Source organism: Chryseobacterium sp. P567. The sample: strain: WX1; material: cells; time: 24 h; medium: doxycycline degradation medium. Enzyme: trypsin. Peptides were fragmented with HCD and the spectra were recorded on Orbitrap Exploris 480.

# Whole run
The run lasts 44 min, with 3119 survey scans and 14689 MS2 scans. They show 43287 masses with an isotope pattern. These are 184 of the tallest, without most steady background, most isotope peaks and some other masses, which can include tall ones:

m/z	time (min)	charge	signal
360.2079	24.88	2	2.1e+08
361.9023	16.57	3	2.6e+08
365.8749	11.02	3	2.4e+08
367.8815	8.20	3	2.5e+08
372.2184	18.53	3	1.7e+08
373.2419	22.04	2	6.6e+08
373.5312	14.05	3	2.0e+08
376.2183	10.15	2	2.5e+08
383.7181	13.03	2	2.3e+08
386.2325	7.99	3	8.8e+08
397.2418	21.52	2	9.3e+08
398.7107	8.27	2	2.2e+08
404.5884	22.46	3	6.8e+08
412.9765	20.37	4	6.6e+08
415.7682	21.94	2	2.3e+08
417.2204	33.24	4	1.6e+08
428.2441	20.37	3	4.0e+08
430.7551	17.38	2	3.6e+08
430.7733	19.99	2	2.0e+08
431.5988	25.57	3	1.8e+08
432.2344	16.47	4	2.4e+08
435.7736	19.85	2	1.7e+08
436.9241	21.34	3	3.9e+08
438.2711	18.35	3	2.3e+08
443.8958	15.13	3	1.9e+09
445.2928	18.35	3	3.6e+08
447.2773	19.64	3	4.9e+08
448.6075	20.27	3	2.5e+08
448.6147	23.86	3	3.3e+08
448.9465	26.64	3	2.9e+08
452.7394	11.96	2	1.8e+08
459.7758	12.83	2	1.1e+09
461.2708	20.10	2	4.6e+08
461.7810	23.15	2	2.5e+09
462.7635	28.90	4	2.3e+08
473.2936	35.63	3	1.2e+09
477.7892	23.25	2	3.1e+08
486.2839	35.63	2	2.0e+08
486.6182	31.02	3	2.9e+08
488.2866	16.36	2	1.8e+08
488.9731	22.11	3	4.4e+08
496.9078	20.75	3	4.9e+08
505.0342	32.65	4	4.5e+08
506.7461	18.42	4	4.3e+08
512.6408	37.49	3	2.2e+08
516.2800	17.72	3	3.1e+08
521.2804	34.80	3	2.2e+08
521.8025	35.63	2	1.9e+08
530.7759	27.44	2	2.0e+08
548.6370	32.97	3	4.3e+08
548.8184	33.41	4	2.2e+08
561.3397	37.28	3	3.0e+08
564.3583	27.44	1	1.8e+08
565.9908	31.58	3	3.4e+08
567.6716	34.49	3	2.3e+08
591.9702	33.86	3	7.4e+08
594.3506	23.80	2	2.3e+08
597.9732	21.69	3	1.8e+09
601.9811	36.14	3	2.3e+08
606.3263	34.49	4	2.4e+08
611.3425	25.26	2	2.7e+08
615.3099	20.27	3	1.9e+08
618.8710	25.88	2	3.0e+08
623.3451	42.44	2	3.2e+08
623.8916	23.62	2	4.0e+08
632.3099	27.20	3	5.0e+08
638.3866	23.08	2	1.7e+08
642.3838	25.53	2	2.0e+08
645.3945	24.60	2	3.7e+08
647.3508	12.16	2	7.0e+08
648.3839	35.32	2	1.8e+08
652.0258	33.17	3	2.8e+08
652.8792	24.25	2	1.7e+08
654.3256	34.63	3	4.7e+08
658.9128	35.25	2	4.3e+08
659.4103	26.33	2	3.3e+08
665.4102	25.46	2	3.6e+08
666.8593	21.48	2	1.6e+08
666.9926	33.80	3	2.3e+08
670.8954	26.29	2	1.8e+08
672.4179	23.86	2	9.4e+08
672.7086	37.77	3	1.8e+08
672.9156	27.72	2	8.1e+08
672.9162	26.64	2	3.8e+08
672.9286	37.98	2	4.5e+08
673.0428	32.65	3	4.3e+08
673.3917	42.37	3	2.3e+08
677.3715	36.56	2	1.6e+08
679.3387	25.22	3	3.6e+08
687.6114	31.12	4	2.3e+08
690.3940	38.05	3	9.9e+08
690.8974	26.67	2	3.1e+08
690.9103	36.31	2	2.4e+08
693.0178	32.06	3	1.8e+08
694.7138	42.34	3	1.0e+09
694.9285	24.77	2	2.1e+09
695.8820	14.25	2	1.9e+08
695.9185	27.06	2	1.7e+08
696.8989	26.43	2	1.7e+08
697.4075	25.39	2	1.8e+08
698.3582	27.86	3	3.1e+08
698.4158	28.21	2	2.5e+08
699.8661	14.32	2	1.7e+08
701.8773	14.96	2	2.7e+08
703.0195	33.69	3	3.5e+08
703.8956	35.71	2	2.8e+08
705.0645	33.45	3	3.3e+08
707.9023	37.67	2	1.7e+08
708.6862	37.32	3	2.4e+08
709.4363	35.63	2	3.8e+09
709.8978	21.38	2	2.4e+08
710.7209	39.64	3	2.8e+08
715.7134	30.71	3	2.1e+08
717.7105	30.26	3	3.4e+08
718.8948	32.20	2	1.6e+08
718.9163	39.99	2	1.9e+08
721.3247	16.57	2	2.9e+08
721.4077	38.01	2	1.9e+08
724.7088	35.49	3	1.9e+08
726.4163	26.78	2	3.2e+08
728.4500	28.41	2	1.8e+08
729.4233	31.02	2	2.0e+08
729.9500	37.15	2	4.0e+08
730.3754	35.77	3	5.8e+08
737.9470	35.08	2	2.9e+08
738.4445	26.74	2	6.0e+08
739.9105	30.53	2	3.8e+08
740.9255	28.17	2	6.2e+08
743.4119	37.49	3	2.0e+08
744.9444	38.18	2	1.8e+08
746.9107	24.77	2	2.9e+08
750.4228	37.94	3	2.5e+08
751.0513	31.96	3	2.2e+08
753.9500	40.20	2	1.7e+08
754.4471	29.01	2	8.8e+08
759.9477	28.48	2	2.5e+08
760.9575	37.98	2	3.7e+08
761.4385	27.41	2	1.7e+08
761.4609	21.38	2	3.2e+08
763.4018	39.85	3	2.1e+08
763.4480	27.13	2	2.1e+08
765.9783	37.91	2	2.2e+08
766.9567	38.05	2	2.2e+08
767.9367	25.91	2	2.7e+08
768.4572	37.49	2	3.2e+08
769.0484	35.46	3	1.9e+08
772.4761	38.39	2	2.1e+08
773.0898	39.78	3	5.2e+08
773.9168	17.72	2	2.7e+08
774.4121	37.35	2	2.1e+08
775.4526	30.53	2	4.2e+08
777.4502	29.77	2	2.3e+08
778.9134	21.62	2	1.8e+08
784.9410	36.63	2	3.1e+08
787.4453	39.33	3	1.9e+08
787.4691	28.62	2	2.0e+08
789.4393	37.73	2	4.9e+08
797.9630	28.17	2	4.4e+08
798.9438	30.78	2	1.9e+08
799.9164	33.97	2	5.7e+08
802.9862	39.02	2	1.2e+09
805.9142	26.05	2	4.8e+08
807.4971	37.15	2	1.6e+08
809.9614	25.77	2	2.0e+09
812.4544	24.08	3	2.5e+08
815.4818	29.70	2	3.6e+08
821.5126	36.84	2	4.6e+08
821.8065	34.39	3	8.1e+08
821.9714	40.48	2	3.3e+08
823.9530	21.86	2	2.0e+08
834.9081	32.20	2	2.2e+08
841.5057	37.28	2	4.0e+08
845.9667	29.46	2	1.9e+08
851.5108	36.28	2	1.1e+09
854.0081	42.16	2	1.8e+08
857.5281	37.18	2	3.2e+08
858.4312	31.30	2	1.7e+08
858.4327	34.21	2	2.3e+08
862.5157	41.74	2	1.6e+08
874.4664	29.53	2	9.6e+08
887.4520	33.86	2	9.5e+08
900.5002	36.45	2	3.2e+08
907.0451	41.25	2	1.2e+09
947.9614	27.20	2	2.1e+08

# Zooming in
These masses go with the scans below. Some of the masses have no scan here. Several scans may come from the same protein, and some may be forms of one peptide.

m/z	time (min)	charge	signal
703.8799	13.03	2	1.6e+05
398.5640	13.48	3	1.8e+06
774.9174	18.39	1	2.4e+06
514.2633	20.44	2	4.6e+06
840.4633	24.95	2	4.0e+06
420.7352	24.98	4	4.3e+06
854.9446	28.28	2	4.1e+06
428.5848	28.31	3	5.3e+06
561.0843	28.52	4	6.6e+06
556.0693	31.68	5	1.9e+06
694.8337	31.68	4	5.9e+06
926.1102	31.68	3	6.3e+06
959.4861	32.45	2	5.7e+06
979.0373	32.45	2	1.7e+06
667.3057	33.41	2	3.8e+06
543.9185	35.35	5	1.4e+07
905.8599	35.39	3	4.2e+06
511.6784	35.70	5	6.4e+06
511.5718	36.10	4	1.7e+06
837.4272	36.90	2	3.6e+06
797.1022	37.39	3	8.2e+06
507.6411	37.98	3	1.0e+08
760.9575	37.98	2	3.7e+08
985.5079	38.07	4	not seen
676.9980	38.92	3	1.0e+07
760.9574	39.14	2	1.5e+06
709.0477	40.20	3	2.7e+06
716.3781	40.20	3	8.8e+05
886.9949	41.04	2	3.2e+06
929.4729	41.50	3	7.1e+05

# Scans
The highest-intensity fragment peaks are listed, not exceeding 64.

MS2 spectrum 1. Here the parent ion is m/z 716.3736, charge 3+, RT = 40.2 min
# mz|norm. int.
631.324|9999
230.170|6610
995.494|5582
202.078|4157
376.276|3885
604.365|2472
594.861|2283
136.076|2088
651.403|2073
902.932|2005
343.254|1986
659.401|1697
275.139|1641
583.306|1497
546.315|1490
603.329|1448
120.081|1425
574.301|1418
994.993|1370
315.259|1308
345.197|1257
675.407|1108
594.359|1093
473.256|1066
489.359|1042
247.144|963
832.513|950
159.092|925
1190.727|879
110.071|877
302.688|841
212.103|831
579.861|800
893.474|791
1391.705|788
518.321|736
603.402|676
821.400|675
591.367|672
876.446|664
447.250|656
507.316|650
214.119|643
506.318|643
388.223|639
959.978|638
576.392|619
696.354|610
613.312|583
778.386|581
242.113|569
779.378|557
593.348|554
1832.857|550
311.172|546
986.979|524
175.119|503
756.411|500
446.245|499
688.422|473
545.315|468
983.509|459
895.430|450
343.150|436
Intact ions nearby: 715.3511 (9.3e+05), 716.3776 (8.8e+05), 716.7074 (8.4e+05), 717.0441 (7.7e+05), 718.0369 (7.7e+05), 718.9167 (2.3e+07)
Assignment: [TMT6plex]-IYSYPEFLYEQSK[TMT6plex] with a sodium ion in place of a proton (+21.982 Da) (unlocalised) [0.90]
From: Peptidoglycan synthetase (EG352_20395, A0AAD1DXH0, Chryseobacterium indologenes)
Peak identities:
mz,ion
120.081,F immonium
136.076,Y immonium
230.170,tag ion
315.259,a(1)
343.254,b(1)
376.276,y(1)
506.318,b(2)
574.301,y(7)-H2O(2+)
583.306,y(7)(2+)
591.367,y(3)
593.348,b(3)
696.354,y(9)(2+)
756.411,b(4)
821.400,y(11)(2+)
902.932,y(12)(2+)
1391.705,y(9)

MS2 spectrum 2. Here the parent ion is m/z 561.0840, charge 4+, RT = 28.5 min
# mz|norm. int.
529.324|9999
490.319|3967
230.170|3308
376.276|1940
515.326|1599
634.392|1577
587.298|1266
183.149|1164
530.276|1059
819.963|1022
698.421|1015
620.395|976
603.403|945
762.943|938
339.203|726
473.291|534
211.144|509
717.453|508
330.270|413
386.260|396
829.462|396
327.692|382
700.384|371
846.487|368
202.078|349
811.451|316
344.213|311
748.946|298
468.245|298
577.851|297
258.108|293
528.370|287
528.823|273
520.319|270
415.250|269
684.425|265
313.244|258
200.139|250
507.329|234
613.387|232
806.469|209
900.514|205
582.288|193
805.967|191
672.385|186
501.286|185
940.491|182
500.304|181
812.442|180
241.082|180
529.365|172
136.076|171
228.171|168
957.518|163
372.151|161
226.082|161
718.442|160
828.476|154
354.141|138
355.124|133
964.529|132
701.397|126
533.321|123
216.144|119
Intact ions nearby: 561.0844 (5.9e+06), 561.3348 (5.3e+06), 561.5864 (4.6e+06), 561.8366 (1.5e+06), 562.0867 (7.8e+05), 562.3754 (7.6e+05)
Assignment: [TMT6plex]-NADGIK[TMT6plex]PIQENLNK[TMT6plex] [0.99]
From: M13 family peptidase (EU348_16580, A0A411DQR6, Chryseobacterium indologenes)
Peak identities:
mz,ion
183.149,internal PI-CO
211.144,internal PI
230.170,tag ion
258.108,internal QE
339.203,internal PIQ
344.213,b(1)
354.141,internal QEN-H2O
372.151,internal QEN
376.276,y(1)
415.250,b(2)
468.245,internal PIQE
473.291,y(2)-NH3
490.319,y(2)
520.319,b(6)-H2O(2+)
528.370,internal GIK[TMT6plex]
529.324,b(6)(2+)
530.276,b(3)
577.851,b(7)(2+)
582.288,internal PIQEN
587.298,b(4)
603.403,y(3)
634.392,b(8)(2+)
672.385,a(5)
698.421,b(9)(2+)
700.384,b(5)
762.943,b(10)(2+)
811.451,b(11)-NH3(2+)
819.963,b(11)(2+)
828.476,y(5)-H2O
829.462,y(5)-NH3
846.487,y(5)
957.518,y(6)-NH3

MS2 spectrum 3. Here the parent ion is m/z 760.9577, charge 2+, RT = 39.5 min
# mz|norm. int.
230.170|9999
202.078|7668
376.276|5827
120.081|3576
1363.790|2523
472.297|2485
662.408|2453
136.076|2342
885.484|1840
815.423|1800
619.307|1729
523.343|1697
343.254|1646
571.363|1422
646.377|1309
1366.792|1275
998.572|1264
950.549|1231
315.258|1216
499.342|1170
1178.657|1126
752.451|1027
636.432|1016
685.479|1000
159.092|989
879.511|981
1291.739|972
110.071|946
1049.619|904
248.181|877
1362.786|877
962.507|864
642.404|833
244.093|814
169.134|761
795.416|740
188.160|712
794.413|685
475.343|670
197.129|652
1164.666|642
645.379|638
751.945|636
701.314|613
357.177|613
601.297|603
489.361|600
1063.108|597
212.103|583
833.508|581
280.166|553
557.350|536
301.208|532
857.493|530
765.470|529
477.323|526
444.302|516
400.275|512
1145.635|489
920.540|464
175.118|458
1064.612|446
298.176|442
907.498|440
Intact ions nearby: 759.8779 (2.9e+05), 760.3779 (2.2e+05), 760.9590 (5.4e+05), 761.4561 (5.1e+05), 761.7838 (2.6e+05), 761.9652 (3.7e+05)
Assignment: [TMT6plex]-IEVANEIFK[TMT6plex] [0.98]
From: ATP synthase subunit delta (atpH, A0A1Z3W0T4, Chryseobacterium indologenes)
Peak identities:
mz,ion
120.081,F immonium
230.170,tag ion
315.258,a(1)
343.254,b(1)
357.177,internal NEI
376.276,y(1)
444.302,a(2)
472.297,b(2)
523.343,y(2)
571.363,b(3)
636.432,y(3)
642.404,b(4)
751.945,parent-H2O(2+)
752.451,parent-NH3(2+)
765.470,y(4)
857.493,a(6)
879.511,y(5)
885.484,b(6)
950.549,y(6)
998.572,b(7)
1049.619,y(7)
1145.635,b(8)
1178.657,y(8)

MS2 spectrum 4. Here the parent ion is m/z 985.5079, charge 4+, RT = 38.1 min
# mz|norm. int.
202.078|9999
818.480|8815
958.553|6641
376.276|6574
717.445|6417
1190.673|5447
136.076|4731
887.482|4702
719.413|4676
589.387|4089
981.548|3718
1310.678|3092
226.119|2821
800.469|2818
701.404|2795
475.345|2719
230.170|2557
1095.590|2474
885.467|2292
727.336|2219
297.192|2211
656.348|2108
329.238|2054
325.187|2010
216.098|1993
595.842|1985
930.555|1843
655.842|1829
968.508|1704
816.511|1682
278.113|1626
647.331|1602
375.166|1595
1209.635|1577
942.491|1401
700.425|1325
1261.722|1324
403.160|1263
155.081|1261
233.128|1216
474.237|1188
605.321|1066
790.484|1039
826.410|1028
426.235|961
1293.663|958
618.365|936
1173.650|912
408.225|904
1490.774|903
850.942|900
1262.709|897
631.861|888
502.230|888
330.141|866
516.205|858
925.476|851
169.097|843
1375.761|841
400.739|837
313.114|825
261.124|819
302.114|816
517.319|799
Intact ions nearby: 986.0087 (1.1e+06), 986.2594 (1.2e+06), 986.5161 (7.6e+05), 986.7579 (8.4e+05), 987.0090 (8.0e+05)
Assignment: [TMT6plex]-VTSTTVYNNTPGAVTWDVVNTNNAPYNVQNVK[TMT6plex] [0.99]
From: T9SS type A sorting domain-containing protein (EU348_15750, A0A411DQD8, Chryseobacterium indologenes)
Peak identities:
mz,ion
136.076,Y immonium
155.081,internal PG
169.097,internal AP
216.098,internal NT
226.119,internal PGA
230.170,tag ion
233.128,internal PY-CO
261.124,internal PY
278.113,internal YN
302.114,internal WD
325.187,internal PGAV
329.238,b(1)
330.141,internal NNT
375.166,internal PYN
376.276,y(1)
403.160,internal TWD
426.235,internal PGAVT
474.237,internal PYNV
475.345,y(2)
502.230,internal VTWD
517.319,b(3)
589.387,y(3)
595.842,y(8)(2+)
618.365,b(4)
700.425,y(4)-NH3
701.404,b(5)-H2O
717.445,y(4)
719.413,b(5)
790.484,a(6)
800.469,b(6)-H2O
816.511,y(5)
818.480,b(6)
930.555,y(6)
981.548,b(7)
1095.590,b(8)
1173.650,y(8)-NH3
1190.673,y(8)
1209.635,b(9)
1261.722,y(9)
1293.663,b(10)-NH3
1310.678,b(10)
1375.761,y(10)

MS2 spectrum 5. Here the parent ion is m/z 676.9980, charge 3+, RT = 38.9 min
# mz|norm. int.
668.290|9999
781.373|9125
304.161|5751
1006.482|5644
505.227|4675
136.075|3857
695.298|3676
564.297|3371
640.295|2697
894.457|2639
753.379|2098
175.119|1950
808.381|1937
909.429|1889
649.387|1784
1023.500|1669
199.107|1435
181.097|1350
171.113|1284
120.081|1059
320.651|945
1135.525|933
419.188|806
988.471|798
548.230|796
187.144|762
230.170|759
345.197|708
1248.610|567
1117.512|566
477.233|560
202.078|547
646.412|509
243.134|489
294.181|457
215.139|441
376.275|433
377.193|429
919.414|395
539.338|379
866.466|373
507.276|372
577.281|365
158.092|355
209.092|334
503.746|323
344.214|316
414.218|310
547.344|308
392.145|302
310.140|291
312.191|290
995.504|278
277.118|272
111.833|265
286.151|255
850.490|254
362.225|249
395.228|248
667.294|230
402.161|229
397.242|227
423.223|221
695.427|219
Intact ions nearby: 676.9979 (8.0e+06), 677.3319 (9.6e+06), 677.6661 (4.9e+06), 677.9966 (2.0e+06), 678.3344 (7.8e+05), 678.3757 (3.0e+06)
Assignment: [TMT6plex]-DC[Carbamidomethyl]YIIEPTIFEDER [0.99]
From: dTDP-4-dehydrorhamnose 3,5-epimerase (rfbC, A0AAD0YSL5, Chryseobacterium indologenes)
Peak identities:
mz,ion
120.081,F immonium
136.075,Y immonium
158.092,y(1)-NH3
171.113,internal PT-CO
175.119,y(1)
181.097,internal PT-H2O
187.144,internal TI-CO
199.107,internal PT
215.139,internal TI
230.170,tag ion
243.134,internal IE
277.118,internal FE
286.151,y(2)-H2O
294.181,internal PTI-H2O
304.161,y(2)
312.191,internal PTI
345.197,b(1)
392.145,internal FED
402.161,y(3)-NH3
419.188,y(3)
477.233,a(2)
503.746,y(8)(2+)
505.227,b(2)
548.230,y(4)
640.295,a(3)
668.290,b(3)
695.298,y(5)
753.379,a(4)
781.373,b(4)
808.381,y(6)
866.466,a(5)
894.457,b(5)
909.429,y(7)
988.471,y(8)-H2O
995.504,a(6)
1006.482,y(8)
1023.500,b(6)
1117.512,y(9)-H2O
1135.525,y(9)
1248.610,y(10)

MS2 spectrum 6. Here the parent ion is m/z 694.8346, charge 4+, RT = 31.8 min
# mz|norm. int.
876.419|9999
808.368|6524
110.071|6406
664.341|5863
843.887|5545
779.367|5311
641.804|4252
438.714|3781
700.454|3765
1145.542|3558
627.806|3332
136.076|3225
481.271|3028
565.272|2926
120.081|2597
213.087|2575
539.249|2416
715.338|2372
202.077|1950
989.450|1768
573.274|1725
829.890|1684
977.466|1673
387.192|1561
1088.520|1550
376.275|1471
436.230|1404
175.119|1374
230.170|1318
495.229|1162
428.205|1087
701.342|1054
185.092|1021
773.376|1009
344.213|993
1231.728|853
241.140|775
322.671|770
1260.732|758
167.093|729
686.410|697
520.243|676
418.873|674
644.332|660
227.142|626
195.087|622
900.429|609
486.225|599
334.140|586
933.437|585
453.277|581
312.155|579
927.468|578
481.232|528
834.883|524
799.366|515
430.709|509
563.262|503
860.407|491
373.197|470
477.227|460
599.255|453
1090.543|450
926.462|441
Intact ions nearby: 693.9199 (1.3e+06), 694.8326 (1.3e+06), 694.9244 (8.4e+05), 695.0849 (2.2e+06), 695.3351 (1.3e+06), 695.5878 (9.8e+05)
Assignment: [TMT6plex]-NHYESEVGHFEGAITPDVENFR [0.99]
From: tRNA uridine(34) hydroxylase (trhO, A0A411DNT2, Chryseobacterium indologenes)
Peak identities:
mz,ion
110.071,H immonium
120.081,F immonium
136.076,Y immonium
167.093,internal GH-CO
175.119,y(1)
185.092,internal PD-CO
195.087,internal GH
213.087,internal PD
230.170,tag ion
241.140,b(2)(2+)
312.155,internal PDV
322.671,b(3)(2+)
334.140,internal FEG
344.213,b(1)
387.192,b(4)(2+)
428.205,b(9)(3+)
430.709,b(5)(2+)
436.230,y(3)
438.714,y(7)(2+)
453.277,a(2)
477.227,b(10)(3+)
481.271,b(2)
486.225,b(6)-H2O(2+)
495.229,b(6)(2+)
520.243,b(11)(3+)
539.249,b(12)(3+)
565.272,y(4)
573.274,b(8)(2+)
641.804,b(9)(2+)
644.332,b(3)
664.341,y(5)
715.338,b(10)(2+)
773.376,b(4)
779.367,y(6)
799.366,b(12)-H2O(2+)
808.368,b(12)(2+)
834.883,b(13)-H2O(2+)
843.887,b(13)(2+)
860.407,b(5)
876.419,y(7)
900.429,b(14)(2+)
977.466,y(8)
989.450,b(6)
1088.520,b(7)
1090.543,y(9)
1145.542,b(8)

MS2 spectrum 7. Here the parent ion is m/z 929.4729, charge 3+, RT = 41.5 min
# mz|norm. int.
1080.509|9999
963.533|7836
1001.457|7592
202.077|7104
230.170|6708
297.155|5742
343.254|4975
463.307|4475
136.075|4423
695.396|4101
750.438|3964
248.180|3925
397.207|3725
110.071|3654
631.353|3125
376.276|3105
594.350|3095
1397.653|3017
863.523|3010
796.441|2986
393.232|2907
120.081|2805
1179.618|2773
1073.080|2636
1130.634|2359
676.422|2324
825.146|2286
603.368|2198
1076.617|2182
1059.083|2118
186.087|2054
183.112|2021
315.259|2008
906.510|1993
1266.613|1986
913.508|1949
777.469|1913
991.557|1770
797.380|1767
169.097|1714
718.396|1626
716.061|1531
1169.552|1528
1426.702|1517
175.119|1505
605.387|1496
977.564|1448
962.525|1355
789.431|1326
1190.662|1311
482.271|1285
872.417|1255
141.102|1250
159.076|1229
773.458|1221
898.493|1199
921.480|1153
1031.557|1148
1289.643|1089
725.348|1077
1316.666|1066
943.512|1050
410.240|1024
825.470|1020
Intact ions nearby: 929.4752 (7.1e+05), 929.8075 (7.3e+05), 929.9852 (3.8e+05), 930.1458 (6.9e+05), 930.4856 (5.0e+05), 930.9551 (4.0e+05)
Assignment: [TMT6plex]-IYVATEGINAQMSVPADQFEAFR [0.99]
From: tRNA uridine(34) hydroxylase (trhO, A0A411DNT2, Chryseobacterium indologenes)
Peak identities:
mz,ion
120.081,F immonium
136.075,Y immonium
175.119,y(1)
230.170,tag ion
315.259,a(1)
343.254,b(1)
605.387,b(3)
676.422,b(4)
777.469,b(5)
906.510,b(6)
963.533,b(7)
1076.617,b(8)
1080.509,y(9)
1190.662,b(9)
1266.613,y(11)
1397.653,y(12)

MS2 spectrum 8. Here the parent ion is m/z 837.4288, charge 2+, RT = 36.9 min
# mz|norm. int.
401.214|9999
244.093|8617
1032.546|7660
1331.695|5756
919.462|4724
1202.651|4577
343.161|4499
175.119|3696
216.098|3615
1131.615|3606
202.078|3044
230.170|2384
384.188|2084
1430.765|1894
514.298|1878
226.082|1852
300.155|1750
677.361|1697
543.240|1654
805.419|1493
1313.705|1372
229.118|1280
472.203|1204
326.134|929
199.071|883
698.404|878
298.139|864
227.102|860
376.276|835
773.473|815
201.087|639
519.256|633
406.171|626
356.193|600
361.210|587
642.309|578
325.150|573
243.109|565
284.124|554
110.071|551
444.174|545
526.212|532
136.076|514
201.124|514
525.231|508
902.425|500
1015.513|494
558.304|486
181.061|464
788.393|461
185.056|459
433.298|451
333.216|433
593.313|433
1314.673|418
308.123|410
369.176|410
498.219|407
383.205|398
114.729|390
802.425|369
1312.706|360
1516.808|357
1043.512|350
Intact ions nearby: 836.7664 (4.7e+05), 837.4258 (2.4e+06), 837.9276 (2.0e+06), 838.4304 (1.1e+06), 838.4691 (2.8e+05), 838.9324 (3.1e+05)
Assignment: NEVEAVLNQYIPER [0.99]
From: Alpha/beta fold hydrolase (EU348_03725, A0A411DIY7, Chryseobacterium indologenes)
Peak identities:
mz,ion
136.076,Y immonium
175.119,y(1)
201.087,internal EA
201.124,internal EV-CO
216.098,a(2)
226.082,b(2)-H2O
227.102,internal PE
229.118,internal EV
243.109,internal NQ
244.093,b(2)
300.155,internal VEA
325.150,b(3)-H2O
326.134,b(3)-NH3
343.161,b(3)
356.193,internal LNQ
383.205,y(3)-H2O
384.188,y(3)-NH3
401.214,y(3)
406.171,internal NQY
472.203,b(4)
514.298,y(4)
519.256,internal LNQY
525.231,b(5)-H2O
526.212,b(5)-NH3
543.240,b(5)
593.313,y(10)-NH3(2+)
642.309,b(6)
677.361,y(5)
788.393,y(6)-NH3
805.419,y(6)
919.462,y(7)
1015.513,y(8)-NH3
1032.546,y(8)
1131.615,y(9)
1202.651,y(10)
1314.673,y(11)-NH3
1331.695,y(11)
1430.765,y(12)

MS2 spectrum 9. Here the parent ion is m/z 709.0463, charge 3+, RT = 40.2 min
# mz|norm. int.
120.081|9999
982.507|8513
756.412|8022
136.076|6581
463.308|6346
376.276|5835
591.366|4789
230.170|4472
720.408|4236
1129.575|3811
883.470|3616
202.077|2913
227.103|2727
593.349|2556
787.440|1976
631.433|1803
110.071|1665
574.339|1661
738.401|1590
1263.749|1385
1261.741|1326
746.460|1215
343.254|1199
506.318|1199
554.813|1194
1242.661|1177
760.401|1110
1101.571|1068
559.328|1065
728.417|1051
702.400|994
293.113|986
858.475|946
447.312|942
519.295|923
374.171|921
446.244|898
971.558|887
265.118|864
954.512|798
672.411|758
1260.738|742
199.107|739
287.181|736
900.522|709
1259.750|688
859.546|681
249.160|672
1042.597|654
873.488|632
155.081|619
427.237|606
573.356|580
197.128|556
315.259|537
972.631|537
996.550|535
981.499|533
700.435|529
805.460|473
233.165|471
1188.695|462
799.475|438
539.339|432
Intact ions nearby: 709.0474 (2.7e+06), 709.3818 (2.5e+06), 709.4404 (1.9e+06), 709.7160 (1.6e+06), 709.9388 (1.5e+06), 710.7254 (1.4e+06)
Against scan 1, this peptide measures about 21.98 Da lighter. Recurring here: that scan's b(1), b(2), b(3), b(4), y(1) and y(3).
Assignment: [TMT6plex]-IYSYPEFLYEQSK[TMT6plex] [0.99]
From: Peptidoglycan synthetase (EG352_20395, A0AAD1DXH0, Chryseobacterium indologenes)
Peak identities:
mz,ion
120.081,F immonium
136.076,Y immonium
199.107,internal PE-CO
227.103,internal PE
230.170,tag ion
265.118,internal YE-CO
287.181,y(3)-H2O(2+)
293.113,internal YE
315.259,a(1)
343.254,b(1)
374.171,internal PEF
376.276,y(1)
463.308,y(2)
506.318,b(2)
573.356,y(3)-H2O
574.339,y(3)-NH3
591.366,y(3)
593.349,b(3)
702.400,y(4)-H2O
720.408,y(4)
728.417,a(4)
738.401,b(4)-H2O
756.412,b(4)
883.470,y(5)
954.512,a(6)
982.507,b(6)
996.550,y(6)
1129.575,b(7)
1242.661,b(8)
Probably mixed in: [TMT6plex]-SELIDAIAK[TMT6plex]/2 at m/z 709.44, with b(2) 446.244, y(2) 447.312, b(3) 559.328, y(4) 631.433, b(4) 672.411, y(5) 746.460, b(5) 787.440, b(6) 858.475, y(6) 859.546, b(7) 971.558, y(7) 972.631, b(8) 1042.597

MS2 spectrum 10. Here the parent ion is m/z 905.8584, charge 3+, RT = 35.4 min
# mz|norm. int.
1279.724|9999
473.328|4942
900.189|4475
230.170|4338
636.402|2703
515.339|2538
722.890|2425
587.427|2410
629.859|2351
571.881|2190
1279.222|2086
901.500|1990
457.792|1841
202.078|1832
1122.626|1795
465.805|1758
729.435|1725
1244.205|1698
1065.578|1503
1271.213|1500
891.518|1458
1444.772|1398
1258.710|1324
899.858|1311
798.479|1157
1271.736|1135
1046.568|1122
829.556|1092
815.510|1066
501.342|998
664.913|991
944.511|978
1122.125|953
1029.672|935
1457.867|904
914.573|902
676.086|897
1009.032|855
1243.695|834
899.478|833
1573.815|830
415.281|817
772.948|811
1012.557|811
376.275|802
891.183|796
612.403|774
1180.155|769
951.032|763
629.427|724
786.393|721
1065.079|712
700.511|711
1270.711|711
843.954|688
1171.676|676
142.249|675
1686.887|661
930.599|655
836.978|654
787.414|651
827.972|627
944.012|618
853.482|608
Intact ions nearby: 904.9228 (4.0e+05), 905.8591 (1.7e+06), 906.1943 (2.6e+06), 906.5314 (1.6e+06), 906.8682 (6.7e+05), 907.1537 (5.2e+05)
Assignment: [TMT6plex]-K[TMT6plex]IETVLEGESQEVWRPK[TMT6plex] [0.99]
From: Bacillithiol biosynthesis deacetylase BshB1 (bshB1, A0A411DHX9, Chryseobacterium indologenes)
Peak identities:
mz,ion
230.170,tag ion
376.275,y(1)
415.281,b(3)(2+)
457.792,y(5)(2+)
465.805,b(4)(2+)
473.328,y(2)
515.339,b(5)(2+)
571.881,b(6)(2+)
587.427,b(1)
612.403,y(3)-NH3
629.427,y(3)
629.859,y(8)(2+)
636.402,b(7)(2+)
664.913,b(8)(2+)
700.511,b(2)
722.890,y(10)(2+)
729.435,b(9)(2+)
772.948,b(10)(2+)
787.414,y(11)(2+)
798.479,y(4)-NH3
815.510,y(4)
827.972,b(11)-H2O(2+)
829.556,b(3)
836.978,b(11)(2+)
843.954,y(12)(2+)
899.858,parent-H2O(3+)
900.189,parent-NH3(3+)
901.500,b(12)(2+)
914.573,y(5)
930.599,b(4)
944.012,y(14)(2+)
944.511,y(14)(2+) 13C
951.032,b(13)(2+)
1029.672,b(5)
1065.079,y(16)(2+)
1065.578,y(16)(2+) 13C
1122.125,b(15)(2+)
1122.626,b(15)(2+) 13C
1171.676,y(7)
1258.710,y(8)
1444.772,y(10)
1457.867,b(9)
1573.815,y(11)
1686.887,y(12)

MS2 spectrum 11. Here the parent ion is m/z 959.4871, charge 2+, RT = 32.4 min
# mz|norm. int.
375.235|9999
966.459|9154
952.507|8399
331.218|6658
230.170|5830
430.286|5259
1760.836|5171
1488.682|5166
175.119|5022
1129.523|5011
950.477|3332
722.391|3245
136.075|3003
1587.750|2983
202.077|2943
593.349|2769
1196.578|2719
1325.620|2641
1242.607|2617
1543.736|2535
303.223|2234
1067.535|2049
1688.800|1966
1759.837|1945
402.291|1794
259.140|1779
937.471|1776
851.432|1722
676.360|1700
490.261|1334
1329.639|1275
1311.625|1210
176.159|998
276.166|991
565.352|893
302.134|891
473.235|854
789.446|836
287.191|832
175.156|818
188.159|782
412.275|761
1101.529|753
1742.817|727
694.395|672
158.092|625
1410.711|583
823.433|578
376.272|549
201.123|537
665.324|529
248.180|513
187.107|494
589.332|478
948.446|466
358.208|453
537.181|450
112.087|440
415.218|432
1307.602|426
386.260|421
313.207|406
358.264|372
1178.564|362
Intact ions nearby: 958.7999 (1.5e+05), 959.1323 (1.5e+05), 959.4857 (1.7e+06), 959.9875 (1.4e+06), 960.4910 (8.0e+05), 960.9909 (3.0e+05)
Assignment: [TMT6plex]-TVYEEDYISVDVTR [0.99]
From: PspC domain-containing protein (EG352_09200, A0AAD0YTD3, Chryseobacterium indologenes)
Peak identities:
mz,ion
112.087,R-NH3 immonium
136.075,Y immonium
158.092,y(1)-NH3
175.119,y(1)
187.107,internal SV
201.123,internal IS
230.170,tag ion
259.140,y(2)-NH3
276.166,y(2)
302.134,internal SVD
303.223,a(1)
331.218,b(1)
358.208,y(3)-NH3
375.235,y(3)
402.291,a(2)
412.275,b(2)-H2O
415.218,internal ISVD
430.286,b(2)
473.235,y(4)-NH3
490.261,y(4)
537.181,internal YEED
565.352,a(3)
589.332,y(5)
593.349,b(3)
676.360,y(6)
694.395,a(4)
722.391,b(4)
789.446,y(7)
823.433,a(5)
851.432,b(5)
948.446,b(6)-H2O
950.477,parent-H2O(2+)
952.507,y(8)
966.459,b(6)
1067.535,y(9)
1101.529,a(7)
1129.523,b(7)
1178.564,y(10)-H2O
1196.578,y(10)
1242.607,b(8)
1307.602,y(11)-H2O
1311.625,b(9)-H2O
1325.620,y(11)
1329.639,b(9)
1488.682,y(12)
1543.736,b(11)
1587.750,y(13)

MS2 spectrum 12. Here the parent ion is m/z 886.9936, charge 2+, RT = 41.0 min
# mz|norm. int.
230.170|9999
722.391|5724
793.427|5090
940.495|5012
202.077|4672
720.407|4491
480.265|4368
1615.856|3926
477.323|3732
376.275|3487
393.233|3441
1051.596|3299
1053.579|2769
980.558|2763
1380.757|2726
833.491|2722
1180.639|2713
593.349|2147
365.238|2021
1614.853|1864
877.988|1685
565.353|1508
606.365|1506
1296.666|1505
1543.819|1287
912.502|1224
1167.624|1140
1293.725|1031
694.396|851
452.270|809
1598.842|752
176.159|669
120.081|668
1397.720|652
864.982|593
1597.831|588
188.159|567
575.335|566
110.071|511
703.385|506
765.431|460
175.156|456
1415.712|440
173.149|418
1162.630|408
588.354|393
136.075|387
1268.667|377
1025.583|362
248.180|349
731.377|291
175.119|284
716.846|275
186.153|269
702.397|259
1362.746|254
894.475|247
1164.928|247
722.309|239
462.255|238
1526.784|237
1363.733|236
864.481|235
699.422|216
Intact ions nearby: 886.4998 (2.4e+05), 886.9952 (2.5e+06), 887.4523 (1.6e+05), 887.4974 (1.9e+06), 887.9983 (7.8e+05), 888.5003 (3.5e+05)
Assignment: [TMT6plex]-YSIEAFINETK[TMT6plex] [0.99]
From: AIM24 family protein (EU348_10145, A0A411DMK6, Chryseobacterium indologenes)
Peak identities:
mz,ion
120.081,F immonium
136.075,Y immonium
230.170,tag ion
365.238,a(1)
376.275,y(1)
393.233,b(1)
452.270,a(2)
462.255,b(2)-H2O
477.323,y(2)
480.265,b(2)
565.353,a(3)
575.335,b(3)-H2O
588.354,y(3)-H2O
593.349,b(3)
606.365,y(3)
694.396,a(4)
702.397,y(4)-H2O
703.385,y(4)-NH3
720.407,y(4)
722.391,b(4)
765.431,a(5)
793.427,b(5)
833.491,y(5)
877.988,parent-H2O(2+)
912.502,a(6)
940.495,b(6)
980.558,y(6)
1025.583,a(7)
1051.596,y(7)
1053.579,b(7)
1162.630,y(8)-H2O
1167.624,b(8)
1180.639,y(8)
1268.667,a(9)
1293.725,y(9)
1296.666,b(9)
1362.746,y(10)-H2O
1363.733,y(10)-NH3
1380.757,y(10)
1397.720,b(10)

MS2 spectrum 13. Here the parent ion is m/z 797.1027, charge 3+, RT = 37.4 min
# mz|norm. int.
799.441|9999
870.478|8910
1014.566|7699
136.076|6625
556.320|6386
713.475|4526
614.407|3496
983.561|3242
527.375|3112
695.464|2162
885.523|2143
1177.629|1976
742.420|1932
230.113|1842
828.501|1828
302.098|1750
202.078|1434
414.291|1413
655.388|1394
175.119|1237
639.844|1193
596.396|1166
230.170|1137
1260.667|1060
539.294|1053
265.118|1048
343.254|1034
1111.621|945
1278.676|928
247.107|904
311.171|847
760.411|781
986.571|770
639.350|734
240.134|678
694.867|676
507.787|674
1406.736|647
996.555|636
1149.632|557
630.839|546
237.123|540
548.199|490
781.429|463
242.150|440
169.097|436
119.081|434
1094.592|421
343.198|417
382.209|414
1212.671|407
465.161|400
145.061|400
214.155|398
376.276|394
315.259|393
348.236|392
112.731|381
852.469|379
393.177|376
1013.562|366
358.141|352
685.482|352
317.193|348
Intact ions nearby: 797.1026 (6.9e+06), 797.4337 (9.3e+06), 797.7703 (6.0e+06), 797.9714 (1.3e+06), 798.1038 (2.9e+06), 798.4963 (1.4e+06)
Assignment: [TMT6plex]-IAISVN[Deamidated]GEYTQLAGSVPAAAAR [0.99]
From: T9SS type A sorting domain-containing protein (EU348_15750, A0A411DQD8, Chryseobacterium indologenes)
Peak identities:
mz,ion
136.076,Y immonium
145.061,internal GS
169.097,internal PA
175.119,y(1)
214.155,internal QL-CO
230.113,internal TQ
230.170,tag ion
237.123,internal YT-CO
240.134,internal PAA
242.150,internal QL
247.107,internal YT-H2O
265.118,internal YT
302.098,internal N[Deamidated]GE
311.171,internal PAAA
315.259,a(1)
317.193,y(3)
343.198,internal TQL
343.254,b(1)
382.209,internal PAAAA
393.177,internal YTQ
414.291,b(2)
465.161,internal N[Deamidated]GEY
527.375,b(3)
539.294,y(6)-NH3
556.320,y(6)
596.396,b(4)-H2O
614.407,b(4)
655.388,y(7)
685.482,a(5)
695.464,b(5)-H2O
713.475,b(5)
742.420,y(8)
781.429,y(9)-H2O
799.441,y(9)
828.501,b(6)
852.469,y(10)-H2O
870.478,y(10)
885.523,b(7)
983.561,y(11)
986.571,a(8)
996.555,b(8)-H2O
1014.566,b(8)
1094.592,y(12)-NH3
1111.621,y(12)
1149.632,a(9)
1177.629,b(9)
1212.671,y(13)
1260.667,b(10)-H2O
1278.676,b(10)
1406.736,b(11)

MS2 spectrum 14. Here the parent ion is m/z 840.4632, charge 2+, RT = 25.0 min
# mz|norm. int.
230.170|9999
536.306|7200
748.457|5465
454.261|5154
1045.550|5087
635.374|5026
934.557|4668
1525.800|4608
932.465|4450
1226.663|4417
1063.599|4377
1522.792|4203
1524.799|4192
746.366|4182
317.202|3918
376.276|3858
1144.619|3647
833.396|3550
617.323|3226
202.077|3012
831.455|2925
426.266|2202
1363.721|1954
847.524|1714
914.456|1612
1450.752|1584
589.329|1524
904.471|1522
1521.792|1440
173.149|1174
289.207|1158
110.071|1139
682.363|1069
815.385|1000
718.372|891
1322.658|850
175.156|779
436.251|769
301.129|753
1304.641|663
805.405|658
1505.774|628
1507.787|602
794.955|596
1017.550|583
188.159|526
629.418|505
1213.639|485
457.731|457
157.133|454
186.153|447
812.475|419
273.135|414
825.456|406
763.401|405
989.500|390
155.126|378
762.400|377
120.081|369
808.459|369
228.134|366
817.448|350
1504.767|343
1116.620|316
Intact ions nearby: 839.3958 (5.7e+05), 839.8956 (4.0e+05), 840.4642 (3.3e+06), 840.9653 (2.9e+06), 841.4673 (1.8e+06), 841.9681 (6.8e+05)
Assignment: [TMT6plex]-SHYESVLVC[Carbamidomethyl]K[TMT6plex] [0.99]
From: Polyphosphate kinase 2 family protein (EU348_05230, A0A411DJS9, Chryseobacterium indologenes)
Peak identities:
mz,ion
110.071,H immonium
230.170,tag ion
273.135,internal HY-CO
289.207,a(1)
301.129,internal HY
317.202,b(1)
376.276,y(1)
426.266,a(2)
436.251,b(2)-H2O
454.261,b(2)
457.731,b(6)-H2O(2+)
536.306,y(2)
589.329,a(3)
617.323,b(3)
635.374,y(3)
682.363,y(9)(2+)
718.372,a(4)
746.366,b(4)
748.457,y(4)
805.405,a(5)
815.385,b(5)-H2O
831.455,parent-H2O(2+)
833.396,b(5)
847.524,y(5)
904.471,a(6)
914.456,b(6)-H2O
932.465,b(6)
934.557,y(6)
1017.550,a(7)
1045.550,b(7)
1063.599,y(7)
1116.620,a(8)
1144.619,b(8)
1226.663,y(8)
1304.641,b(9)
1363.721,y(9)

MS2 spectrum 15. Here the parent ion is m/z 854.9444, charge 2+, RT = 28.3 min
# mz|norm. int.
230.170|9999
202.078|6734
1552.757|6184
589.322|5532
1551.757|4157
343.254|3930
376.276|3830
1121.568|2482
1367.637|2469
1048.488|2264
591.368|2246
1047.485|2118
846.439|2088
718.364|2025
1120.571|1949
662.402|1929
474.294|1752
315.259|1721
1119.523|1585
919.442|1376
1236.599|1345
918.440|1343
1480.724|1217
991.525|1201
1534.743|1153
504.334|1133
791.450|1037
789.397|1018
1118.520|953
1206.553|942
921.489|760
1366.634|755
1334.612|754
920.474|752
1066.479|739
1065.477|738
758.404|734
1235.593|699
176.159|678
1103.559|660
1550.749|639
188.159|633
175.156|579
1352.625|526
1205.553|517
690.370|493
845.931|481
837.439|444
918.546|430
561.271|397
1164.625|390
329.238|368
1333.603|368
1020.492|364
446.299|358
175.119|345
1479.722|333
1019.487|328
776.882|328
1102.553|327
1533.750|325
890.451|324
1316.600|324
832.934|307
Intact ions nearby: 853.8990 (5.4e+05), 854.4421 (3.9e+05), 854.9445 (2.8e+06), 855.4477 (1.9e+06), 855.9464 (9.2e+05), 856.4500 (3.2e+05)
Assignment: [TMT6plex]-LMDEAEEASQK[TMT6plex] [0.99]
From: Small ribosomal subunit biogenesis GTPase RsgA (rsgA, A0A411DT44, Chryseobacterium indologenes)
Peak identities:
mz,ion
230.170,tag ion
315.259,a(1)
343.254,b(1)
376.276,y(1)
446.299,a(2)
474.294,b(2)
504.334,y(2)
589.322,b(3)
591.368,y(3)
662.402,y(4)
690.370,a(4)
718.364,b(4)
789.397,b(5)
791.450,y(5)
845.931,parent-H2O(2+)
890.451,a(6)
918.440,b(6)
919.442,b(6) 13C
991.525,y(7)
1019.487,a(7)
1020.492,a(7) 13C
1047.485,b(7)
1048.488,b(7) 13C
1102.553,y(8)-H2O
1118.520,b(8)
1120.571,y(8)
1121.568,y(8) 13C
1205.553,b(9)
1235.593,y(9)
1333.603,b(10)
1366.634,y(10)

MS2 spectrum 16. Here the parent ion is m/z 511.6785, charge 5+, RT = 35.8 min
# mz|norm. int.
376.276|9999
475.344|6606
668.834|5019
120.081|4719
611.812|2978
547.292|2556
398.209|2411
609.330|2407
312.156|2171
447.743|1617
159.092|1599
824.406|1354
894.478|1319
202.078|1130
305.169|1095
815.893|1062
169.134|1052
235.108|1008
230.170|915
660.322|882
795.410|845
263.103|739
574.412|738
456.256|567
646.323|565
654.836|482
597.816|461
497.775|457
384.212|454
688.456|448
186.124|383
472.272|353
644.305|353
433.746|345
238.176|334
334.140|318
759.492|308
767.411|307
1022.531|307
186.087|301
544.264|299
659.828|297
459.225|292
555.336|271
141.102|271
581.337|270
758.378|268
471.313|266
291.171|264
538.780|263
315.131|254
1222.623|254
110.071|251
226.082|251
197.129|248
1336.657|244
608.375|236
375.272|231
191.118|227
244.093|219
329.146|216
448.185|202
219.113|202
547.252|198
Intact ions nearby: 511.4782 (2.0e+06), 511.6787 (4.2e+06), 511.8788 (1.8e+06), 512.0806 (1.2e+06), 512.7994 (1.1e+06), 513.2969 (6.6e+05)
Assignment: [TMT6plex]-NAGHWVQAENPVDFANVVK[TMT6plex] via the M+1 peak [0.99]
From: Alpha/beta fold hydrolase (EU348_03725, A0A411DIY7, Chryseobacterium indologenes)
Peak identities:
mz,ion
110.071,H immonium
120.081,F immonium
159.092,W immonium
169.134,internal PV-CO
186.087,internal AN
191.118,internal FA-CO
197.129,internal PV
219.113,internal FA
226.082,internal EN-H2O
230.170,tag ion
235.108,internal DF-CO
238.176,y(2)(2+)
244.093,internal EN
263.103,internal DF
305.169,b(4)(2+)
312.156,internal PVD
315.131,internal AEN
329.146,internal QAE
334.140,internal DFA
376.276,y(1)
398.209,b(5)(2+)
447.743,b(6)(2+)
448.185,internal DFAN
459.225,internal PVDF
472.272,b(3)
475.344,y(2)
538.780,b(8)-NH3(2+)
547.292,b(8)(2+)
574.412,y(3)
581.337,a(4)
609.330,b(4)
611.812,b(9)(2+)
644.305,internal PVDFAN
659.828,b(10)-H2O(2+)
660.322,b(10)-NH3(2+)
668.834,b(10)(2+)
688.456,y(4)
758.378,b(12)-NH3(2+)
759.492,y(5)
767.411,a(5)
795.410,b(5)
815.893,b(13)-NH3(2+)
824.406,b(13)(2+)
894.478,b(6)
1022.531,b(7)
1222.623,b(9)
1336.657,b(10)

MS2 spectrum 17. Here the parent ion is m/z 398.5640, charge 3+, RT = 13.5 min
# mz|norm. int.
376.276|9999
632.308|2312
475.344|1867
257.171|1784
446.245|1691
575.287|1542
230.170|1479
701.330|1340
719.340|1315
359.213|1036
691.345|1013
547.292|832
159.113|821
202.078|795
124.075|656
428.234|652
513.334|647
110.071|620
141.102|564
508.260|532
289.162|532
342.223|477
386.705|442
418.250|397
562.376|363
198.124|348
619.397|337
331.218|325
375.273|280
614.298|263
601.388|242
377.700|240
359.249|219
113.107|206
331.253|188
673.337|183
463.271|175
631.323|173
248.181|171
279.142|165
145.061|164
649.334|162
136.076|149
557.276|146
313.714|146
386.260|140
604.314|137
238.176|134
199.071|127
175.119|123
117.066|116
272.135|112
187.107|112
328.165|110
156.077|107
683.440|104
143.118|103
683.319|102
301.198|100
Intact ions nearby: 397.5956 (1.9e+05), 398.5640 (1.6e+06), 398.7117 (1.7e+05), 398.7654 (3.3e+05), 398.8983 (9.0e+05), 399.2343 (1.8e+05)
Assignment: [TMT6plex]-ESEGSVK[TMT6plex] [0.99]
From: dTDP-4-dehydrorhamnose 3,5-epimerase (rfbC, A0AAD0YSL5, Chryseobacterium indologenes)
Peak identities:
mz,ion
117.066,internal GS-CO
145.061,internal GS
159.113,internal SV-CO
187.107,internal SV
230.170,tag ion
238.176,y(2)(2+)
301.198,y(4)-H2O(2+)
331.218,a(1)
359.213,b(1)
359.249,y(1)-NH3
376.276,y(1)
418.250,a(2)
428.234,b(2)-H2O
446.245,b(2)
475.344,y(2)
547.292,a(3)
557.276,b(3)-H2O
562.376,y(3)
575.287,b(3)
601.388,y(4)-H2O
604.314,a(4)
614.298,b(4)-H2O
619.397,y(4)
632.308,b(4)
691.345,a(5)
701.330,b(5)-H2O
719.340,b(5)

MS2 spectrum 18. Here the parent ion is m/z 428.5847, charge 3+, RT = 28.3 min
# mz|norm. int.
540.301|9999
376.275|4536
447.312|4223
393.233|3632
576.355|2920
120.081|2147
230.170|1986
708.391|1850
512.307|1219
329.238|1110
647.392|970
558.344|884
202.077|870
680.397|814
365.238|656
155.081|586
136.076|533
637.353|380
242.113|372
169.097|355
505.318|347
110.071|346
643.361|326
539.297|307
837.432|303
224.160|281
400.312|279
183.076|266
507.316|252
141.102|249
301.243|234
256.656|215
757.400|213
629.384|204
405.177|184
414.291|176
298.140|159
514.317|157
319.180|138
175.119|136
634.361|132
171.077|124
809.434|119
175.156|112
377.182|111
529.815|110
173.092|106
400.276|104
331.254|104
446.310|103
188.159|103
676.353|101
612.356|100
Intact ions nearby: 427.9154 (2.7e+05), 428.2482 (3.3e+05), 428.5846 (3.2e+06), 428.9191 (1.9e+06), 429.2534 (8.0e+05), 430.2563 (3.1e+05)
Assignment: [TMT6plex]-YFPAEAK[TMT6plex] [0.99]
From: M13 family peptidase (EU348_16580, A0A411DQR6, Chryseobacterium indologenes)
Peak identities:
mz,ion
120.081,F immonium
136.076,Y immonium
141.102,internal PA-CO
169.097,internal PA
224.160,y(2)(2+)
230.170,tag ion
298.140,internal PAE
365.238,a(1)
376.275,y(1)
393.233,b(1)
447.312,y(2)
512.307,a(2)
540.301,b(2)
558.344,y(3)-H2O
576.355,y(3)
629.384,y(4)-H2O
637.353,b(3)
647.392,y(4)
680.397,a(4)
708.391,b(4)
809.434,a(5)
837.432,b(5)

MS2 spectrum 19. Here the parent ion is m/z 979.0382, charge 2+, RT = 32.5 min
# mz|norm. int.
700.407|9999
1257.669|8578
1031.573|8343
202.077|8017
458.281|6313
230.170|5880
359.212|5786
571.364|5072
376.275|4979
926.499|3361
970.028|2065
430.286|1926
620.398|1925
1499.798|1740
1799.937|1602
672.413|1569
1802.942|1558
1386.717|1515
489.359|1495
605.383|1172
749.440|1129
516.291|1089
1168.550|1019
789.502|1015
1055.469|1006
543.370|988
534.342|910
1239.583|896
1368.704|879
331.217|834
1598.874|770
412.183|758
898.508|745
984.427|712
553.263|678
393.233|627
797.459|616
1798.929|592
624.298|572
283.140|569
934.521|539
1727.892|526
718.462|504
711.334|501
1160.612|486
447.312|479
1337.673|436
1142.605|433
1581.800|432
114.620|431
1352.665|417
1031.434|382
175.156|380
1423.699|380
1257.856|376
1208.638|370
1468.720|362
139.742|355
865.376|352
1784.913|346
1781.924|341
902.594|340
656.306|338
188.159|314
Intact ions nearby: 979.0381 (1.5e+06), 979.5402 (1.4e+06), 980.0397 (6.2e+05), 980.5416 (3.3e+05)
Assignment: [TMT6plex]-EVIEPQPGEEMLK[TMT6plex] [0.99]
From: Class I SAM-dependent methyltransferase (EU348_05365, A0A411DJX9, Chryseobacterium indologenes)
Peak identities:
mz,ion
230.170,tag ion
283.140,internal QPG
331.217,a(1)
359.212,b(1)
376.275,y(1)
412.183,internal QPGE
430.286,a(2)
458.281,b(2)
489.359,y(2)
543.370,a(3)
571.364,b(3)
620.398,y(3)
672.413,a(4)
700.407,b(4)
749.440,y(4)
797.459,b(5)
970.028,parent-H2O(2+)
1142.605,y(8)-H2O
1160.612,y(8)
1208.638,b(9)
1257.669,y(9)
1337.673,b(10)
1368.704,y(10)-H2O
1386.717,y(10)
1468.720,b(11)
1499.798,y(11)
1581.800,b(12)
1598.874,y(12)
Probably mixed in: [TMT6plex]-YC[Carbamidomethyl]ASGSEAIAIASAK[TMT6plex]/2 at m/z 979.03, with y(2) 447.312, y(3) 534.342, b(2) 553.263, y(4) 605.383, b(3) 624.298, b(4) 711.334, y(5) 718.462, y(6) 789.502, b(7) 984.427, b(8) 1055.469, b(9) 1168.550, b(10) 1239.583, b(11) 1352.665, b(12) 1423.699

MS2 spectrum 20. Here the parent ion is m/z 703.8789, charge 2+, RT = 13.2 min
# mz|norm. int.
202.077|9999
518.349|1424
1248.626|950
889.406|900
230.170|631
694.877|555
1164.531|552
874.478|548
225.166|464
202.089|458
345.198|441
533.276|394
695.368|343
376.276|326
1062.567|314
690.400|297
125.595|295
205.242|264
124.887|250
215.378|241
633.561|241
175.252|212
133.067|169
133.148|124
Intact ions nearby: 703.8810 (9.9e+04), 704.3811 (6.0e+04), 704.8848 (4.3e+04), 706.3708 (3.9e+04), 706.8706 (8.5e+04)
Assignment: no confident match

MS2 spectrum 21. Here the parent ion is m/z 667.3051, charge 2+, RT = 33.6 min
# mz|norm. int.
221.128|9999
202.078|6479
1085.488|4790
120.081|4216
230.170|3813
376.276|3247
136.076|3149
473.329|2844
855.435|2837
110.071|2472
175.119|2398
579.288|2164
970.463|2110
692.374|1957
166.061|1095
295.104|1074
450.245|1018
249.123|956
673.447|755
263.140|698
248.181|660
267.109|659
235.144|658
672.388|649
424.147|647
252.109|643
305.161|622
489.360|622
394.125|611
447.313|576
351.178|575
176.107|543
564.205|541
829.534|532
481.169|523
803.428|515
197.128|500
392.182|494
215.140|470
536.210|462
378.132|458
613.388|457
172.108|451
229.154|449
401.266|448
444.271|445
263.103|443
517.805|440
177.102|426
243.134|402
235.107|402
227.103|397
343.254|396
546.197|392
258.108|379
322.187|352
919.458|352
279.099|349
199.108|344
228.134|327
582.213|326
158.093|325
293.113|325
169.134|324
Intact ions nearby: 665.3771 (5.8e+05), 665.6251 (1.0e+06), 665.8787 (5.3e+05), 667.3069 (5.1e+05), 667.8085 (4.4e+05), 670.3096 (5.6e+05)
Assignment: TFDDYIEQFR [0.99]
From: Peptidoglycan synthetase (EG352_20395, A0AAD1DXH0, Chryseobacterium indologenes)
Peak identities:
mz,ion
120.081,F immonium
136.076,Y immonium
158.093,y(1)-NH3
175.119,y(1)
215.140,internal IE-CO
221.128,a(2)
235.107,internal FD-CO
243.134,internal IE
249.123,b(2)
258.108,internal EQ
263.103,internal FD
279.099,internal DY
305.161,y(2)-NH3
322.187,y(2)
378.132,internal FDD
392.182,internal DYI
394.125,internal DDY
450.245,y(3)
579.288,y(4)
692.374,y(5)
855.435,y(6)
970.463,y(7)
1085.488,y(8)

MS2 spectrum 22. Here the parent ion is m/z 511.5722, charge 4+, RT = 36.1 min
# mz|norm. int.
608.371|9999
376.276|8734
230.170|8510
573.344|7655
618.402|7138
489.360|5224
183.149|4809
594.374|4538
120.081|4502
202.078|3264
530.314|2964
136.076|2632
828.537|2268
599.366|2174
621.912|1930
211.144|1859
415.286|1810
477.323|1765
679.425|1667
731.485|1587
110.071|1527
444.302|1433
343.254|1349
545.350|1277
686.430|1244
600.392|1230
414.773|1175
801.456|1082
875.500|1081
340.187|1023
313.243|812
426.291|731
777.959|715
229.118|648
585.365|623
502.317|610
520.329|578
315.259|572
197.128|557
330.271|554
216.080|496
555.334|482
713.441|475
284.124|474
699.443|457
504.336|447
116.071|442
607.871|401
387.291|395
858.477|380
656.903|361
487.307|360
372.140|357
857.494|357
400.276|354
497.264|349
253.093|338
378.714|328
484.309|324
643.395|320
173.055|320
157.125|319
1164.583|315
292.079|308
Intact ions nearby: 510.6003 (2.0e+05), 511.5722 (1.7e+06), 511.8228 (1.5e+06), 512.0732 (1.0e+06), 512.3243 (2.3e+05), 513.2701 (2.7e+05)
Assignment: [TMT6plex]-LTELN[Deamidated]GK[TMT6plex]PIQ[Deamidated]LK[TMT6plex] [0.99]
From: Heat-shock protein (AOB46_15515, A0A0N0ZTL2, Chryseobacterium indologenes)
Peak identities:
mz,ion
173.055,internal N[Deamidated]G
183.149,internal PI-CO
211.144,internal PI
229.118,internal LN[Deamidated]
230.170,tag ion
315.259,a(1)
340.187,internal PIQ[Deamidated]
343.254,b(1)
376.276,y(1)
387.291,internal GK[TMT6plex]-CO
414.773,y(5)(2+)
415.286,internal GK[TMT6plex]
426.291,b(2)-H2O
444.302,b(2)
489.360,y(2)
530.314,internal N[Deamidated]GK[TMT6plex]
545.350,a(3)
555.334,b(3)-H2O
573.344,b(3)
599.366,b(7)-H2O(2+)
600.392,y(3)-H2O
608.371,b(7)(2+)
618.402,y(3)
621.912,y(7)(2+)
643.395,internal LN[Deamidated]GK[TMT6plex]
656.903,b(8)(2+)
679.425,y(8)(2+)
686.430,b(4)
713.441,b(9)(2+)
731.485,y(4)
777.959,b(10)(2+)
801.456,b(5)
828.537,y(5)
858.477,b(6)

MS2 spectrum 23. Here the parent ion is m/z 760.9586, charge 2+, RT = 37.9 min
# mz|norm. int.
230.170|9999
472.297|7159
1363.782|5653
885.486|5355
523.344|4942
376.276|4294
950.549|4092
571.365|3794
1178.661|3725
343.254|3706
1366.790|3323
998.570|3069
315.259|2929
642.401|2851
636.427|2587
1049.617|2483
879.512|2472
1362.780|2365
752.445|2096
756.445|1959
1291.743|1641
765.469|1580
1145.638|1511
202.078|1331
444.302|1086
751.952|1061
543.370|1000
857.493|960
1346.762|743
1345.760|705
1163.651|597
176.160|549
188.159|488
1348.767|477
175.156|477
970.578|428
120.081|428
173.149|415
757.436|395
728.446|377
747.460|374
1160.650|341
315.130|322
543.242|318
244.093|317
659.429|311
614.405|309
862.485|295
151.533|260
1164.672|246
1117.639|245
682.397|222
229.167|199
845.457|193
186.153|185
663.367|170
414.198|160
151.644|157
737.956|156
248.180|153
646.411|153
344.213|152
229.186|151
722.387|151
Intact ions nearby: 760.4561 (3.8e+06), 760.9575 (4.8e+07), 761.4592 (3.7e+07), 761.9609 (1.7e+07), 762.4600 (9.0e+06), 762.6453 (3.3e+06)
Same precursor as scan 3, but 2 min earlier. Shared peaks include scan 3's y(1), y(2), y(3), y(4), y(5), y(6), y(7) and y(8).
Assignment: [TMT6plex]-IEVANEIFK[TMT6plex] [0.99]
From: ATP synthase subunit delta (atpH, A0A1Z3W0T4, Chryseobacterium indologenes)
Peak identities:
mz,ion
120.081,F immonium
230.170,tag ion
244.093,internal NE
315.130,internal ANE
315.259,a(1)
343.254,b(1)
376.276,y(1)
414.198,internal EVAN
444.302,a(2)
472.297,b(2)
523.344,y(2)
543.370,a(3)
571.365,b(3)
614.405,a(4)
636.427,y(3)
642.401,b(4)
728.446,a(5)
747.460,y(4)-H2O
751.952,parent-H2O(2+)
752.445,parent-NH3(2+)
756.445,b(5)
765.469,y(4)
857.493,a(6)
862.485,y(5)-NH3
879.512,y(5)
885.486,b(6)
950.549,y(6)
970.578,a(7)
998.570,b(7)
1049.617,y(7)
1117.639,a(8)
1145.638,b(8)
1160.650,y(8)-H2O
1178.661,y(8)

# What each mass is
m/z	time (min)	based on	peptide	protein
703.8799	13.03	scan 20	unassigned	-
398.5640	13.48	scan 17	[TMT6plex]-ESEGSVK[TMT6plex]	rfbC
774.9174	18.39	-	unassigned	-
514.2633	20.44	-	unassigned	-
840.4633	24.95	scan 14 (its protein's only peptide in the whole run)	[TMT6plex]-SHYESVLVC[Carbamidomethyl]K[TMT6plex]	Polyphosphate kinase 2 family protein (A0A411DJS9) (rests on one peptide)
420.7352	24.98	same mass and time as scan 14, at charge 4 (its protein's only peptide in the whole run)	[TMT6plex]-SHYESVLVC[Carbamidomethyl]K[TMT6plex]	Polyphosphate kinase 2 family protein (A0A411DJS9) (rests on one peptide)
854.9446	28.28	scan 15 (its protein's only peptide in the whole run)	[TMT6plex]-LMDEAEEASQK[TMT6plex]	rsgA (rests on one peptide)
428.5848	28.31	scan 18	[TMT6plex]-YFPAEAK[TMT6plex]	M13 family peptidase (A0A411DQR6)
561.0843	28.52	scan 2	[TMT6plex]-NADGIK[TMT6plex]PIQENLNK[TMT6plex]	M13 family peptidase (A0A411DQR6)
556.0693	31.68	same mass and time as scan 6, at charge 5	[TMT6plex]-NHYESEVGHFEGAITPDVENFR	trhO
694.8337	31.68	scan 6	[TMT6plex]-NHYESEVGHFEGAITPDVENFR	trhO
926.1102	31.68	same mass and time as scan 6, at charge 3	[TMT6plex]-NHYESEVGHFEGAITPDVENFR	trhO
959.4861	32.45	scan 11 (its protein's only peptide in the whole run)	[TMT6plex]-TVYEEDYISVDVTR	PspC domain-containing protein (A0AAD0YTD3) (rests on one peptide)
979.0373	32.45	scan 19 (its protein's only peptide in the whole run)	[TMT6plex]-EVIEPQPGEEMLK[TMT6plex]	Class I SAM-dependent methyltransferase (A0A411DJX9) (rests on one peptide)
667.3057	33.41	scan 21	TFDDYIEQFR	Peptidoglycan synthetase (A0AAD1DXH0)
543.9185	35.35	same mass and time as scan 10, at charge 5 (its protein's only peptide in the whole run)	[TMT6plex]-K[TMT6plex]IETVLEGESQEVWRPK[TMT6plex]	bshB1 (rests on one peptide)
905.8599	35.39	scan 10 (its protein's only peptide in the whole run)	[TMT6plex]-K[TMT6plex]IETVLEGESQEVWRPK[TMT6plex]	bshB1 (rests on one peptide)
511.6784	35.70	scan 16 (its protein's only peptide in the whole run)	[TMT6plex]-NAGHWVQAENPVDFANVVK[TMT6plex] via the M+1 peak	Alpha/beta fold hydrolase (A0A411DIY7) (rests on one peptide)
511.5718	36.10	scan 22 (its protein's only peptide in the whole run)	[TMT6plex]-LTELN[Deamidated]GK[TMT6plex]PIQ[Deamidated]LK[TMT6plex]	Heat-shock protein (A0A0N0ZTL2) (rests on one peptide)
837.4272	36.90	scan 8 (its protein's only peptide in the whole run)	NEVEAVLNQYIPER	Alpha/beta fold hydrolase (A0A411DIY7) (rests on one peptide)
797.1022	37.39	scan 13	[TMT6plex]-IAISVN[Deamidated]GEYTQLAGSVPAAAAR	T9SS type A sorting domain-containing protein (A0A411DQD8)
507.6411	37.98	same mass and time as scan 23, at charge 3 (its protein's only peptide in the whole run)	[TMT6plex]-IEVANEIFK[TMT6plex]	atpH (rests on one peptide)
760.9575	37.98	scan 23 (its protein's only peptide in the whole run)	[TMT6plex]-IEVANEIFK[TMT6plex]	atpH (rests on one peptide)
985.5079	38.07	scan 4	[TMT6plex]-VTSTTVYNNTPGAVTWDVVNTNNAPYNVQNVK[TMT6plex]	T9SS type A sorting domain-containing protein (A0A411DQD8)
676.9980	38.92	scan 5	[TMT6plex]-DC[Carbamidomethyl]YIIEPTIFEDER	rfbC
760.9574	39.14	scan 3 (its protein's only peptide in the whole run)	[TMT6plex]-IEVANEIFK[TMT6plex]	atpH (rests on one peptide)
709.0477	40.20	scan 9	[TMT6plex]-IYSYPEFLYEQSK[TMT6plex]	Peptidoglycan synthetase (A0AAD1DXH0)
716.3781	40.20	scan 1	[TMT6plex]-IYSYPEFLYEQSK[TMT6plex], carrying a sodium ion in place of a proton (+21.982 Da) at an undetermined site	Peptidoglycan synthetase (A0AAD1DXH0)
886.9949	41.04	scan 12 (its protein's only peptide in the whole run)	[TMT6plex]-YSIEAFINETK[TMT6plex]	AIM24 family protein (A0A411DMK6) (rests on one peptide)
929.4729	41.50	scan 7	[TMT6plex]-IYVATEGINAQMSVPADQFEAFR	trhO

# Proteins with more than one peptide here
- Scans 1, 9 and 21: 2 peptides of Peptidoglycan synthetase (EG352_20395, A0AAD1DXH0, Chryseobacterium indologenes). These scans cover residues 89-101 and 197-206 of its 445 residues.
- Scans 2 and 18: 2 peptides of M13 family peptidase (EU348_16580, A0A411DQR6, Chryseobacterium indologenes). These scans cover residues 123-136 and 372-378 of its 685 residues.
- Scans 4 and 13: 2 peptides of T9SS type A sorting domain-containing protein (EU348_15750, A0A411DQD8, Chryseobacterium indologenes). These scans cover residues 205-226 and 567-598 of its 986 residues.
- Scans 5 and 17: 2 peptides of dTDP-4-dehydrorhamnose 3,5-epimerase (rfbC, A0AAD0YSL5, Chryseobacterium indologenes). These scans cover residues 10-23 and 141-147 of its 181 residues.
- Scans 6 and 7: 2 peptides of tRNA uridine(34) hydroxylase (trhO, A0A411DNT2, Chryseobacterium indologenes). These scans cover residues 57-79 and 155-176 of its 453 residues.
- Scans 8 and 16: 2 peptides of Alpha/beta fold hydrolase (EU348_03725, A0A411DIY7, Chryseobacterium indologenes). These scans cover residues 141-154 and 235-253 of its 259 residues.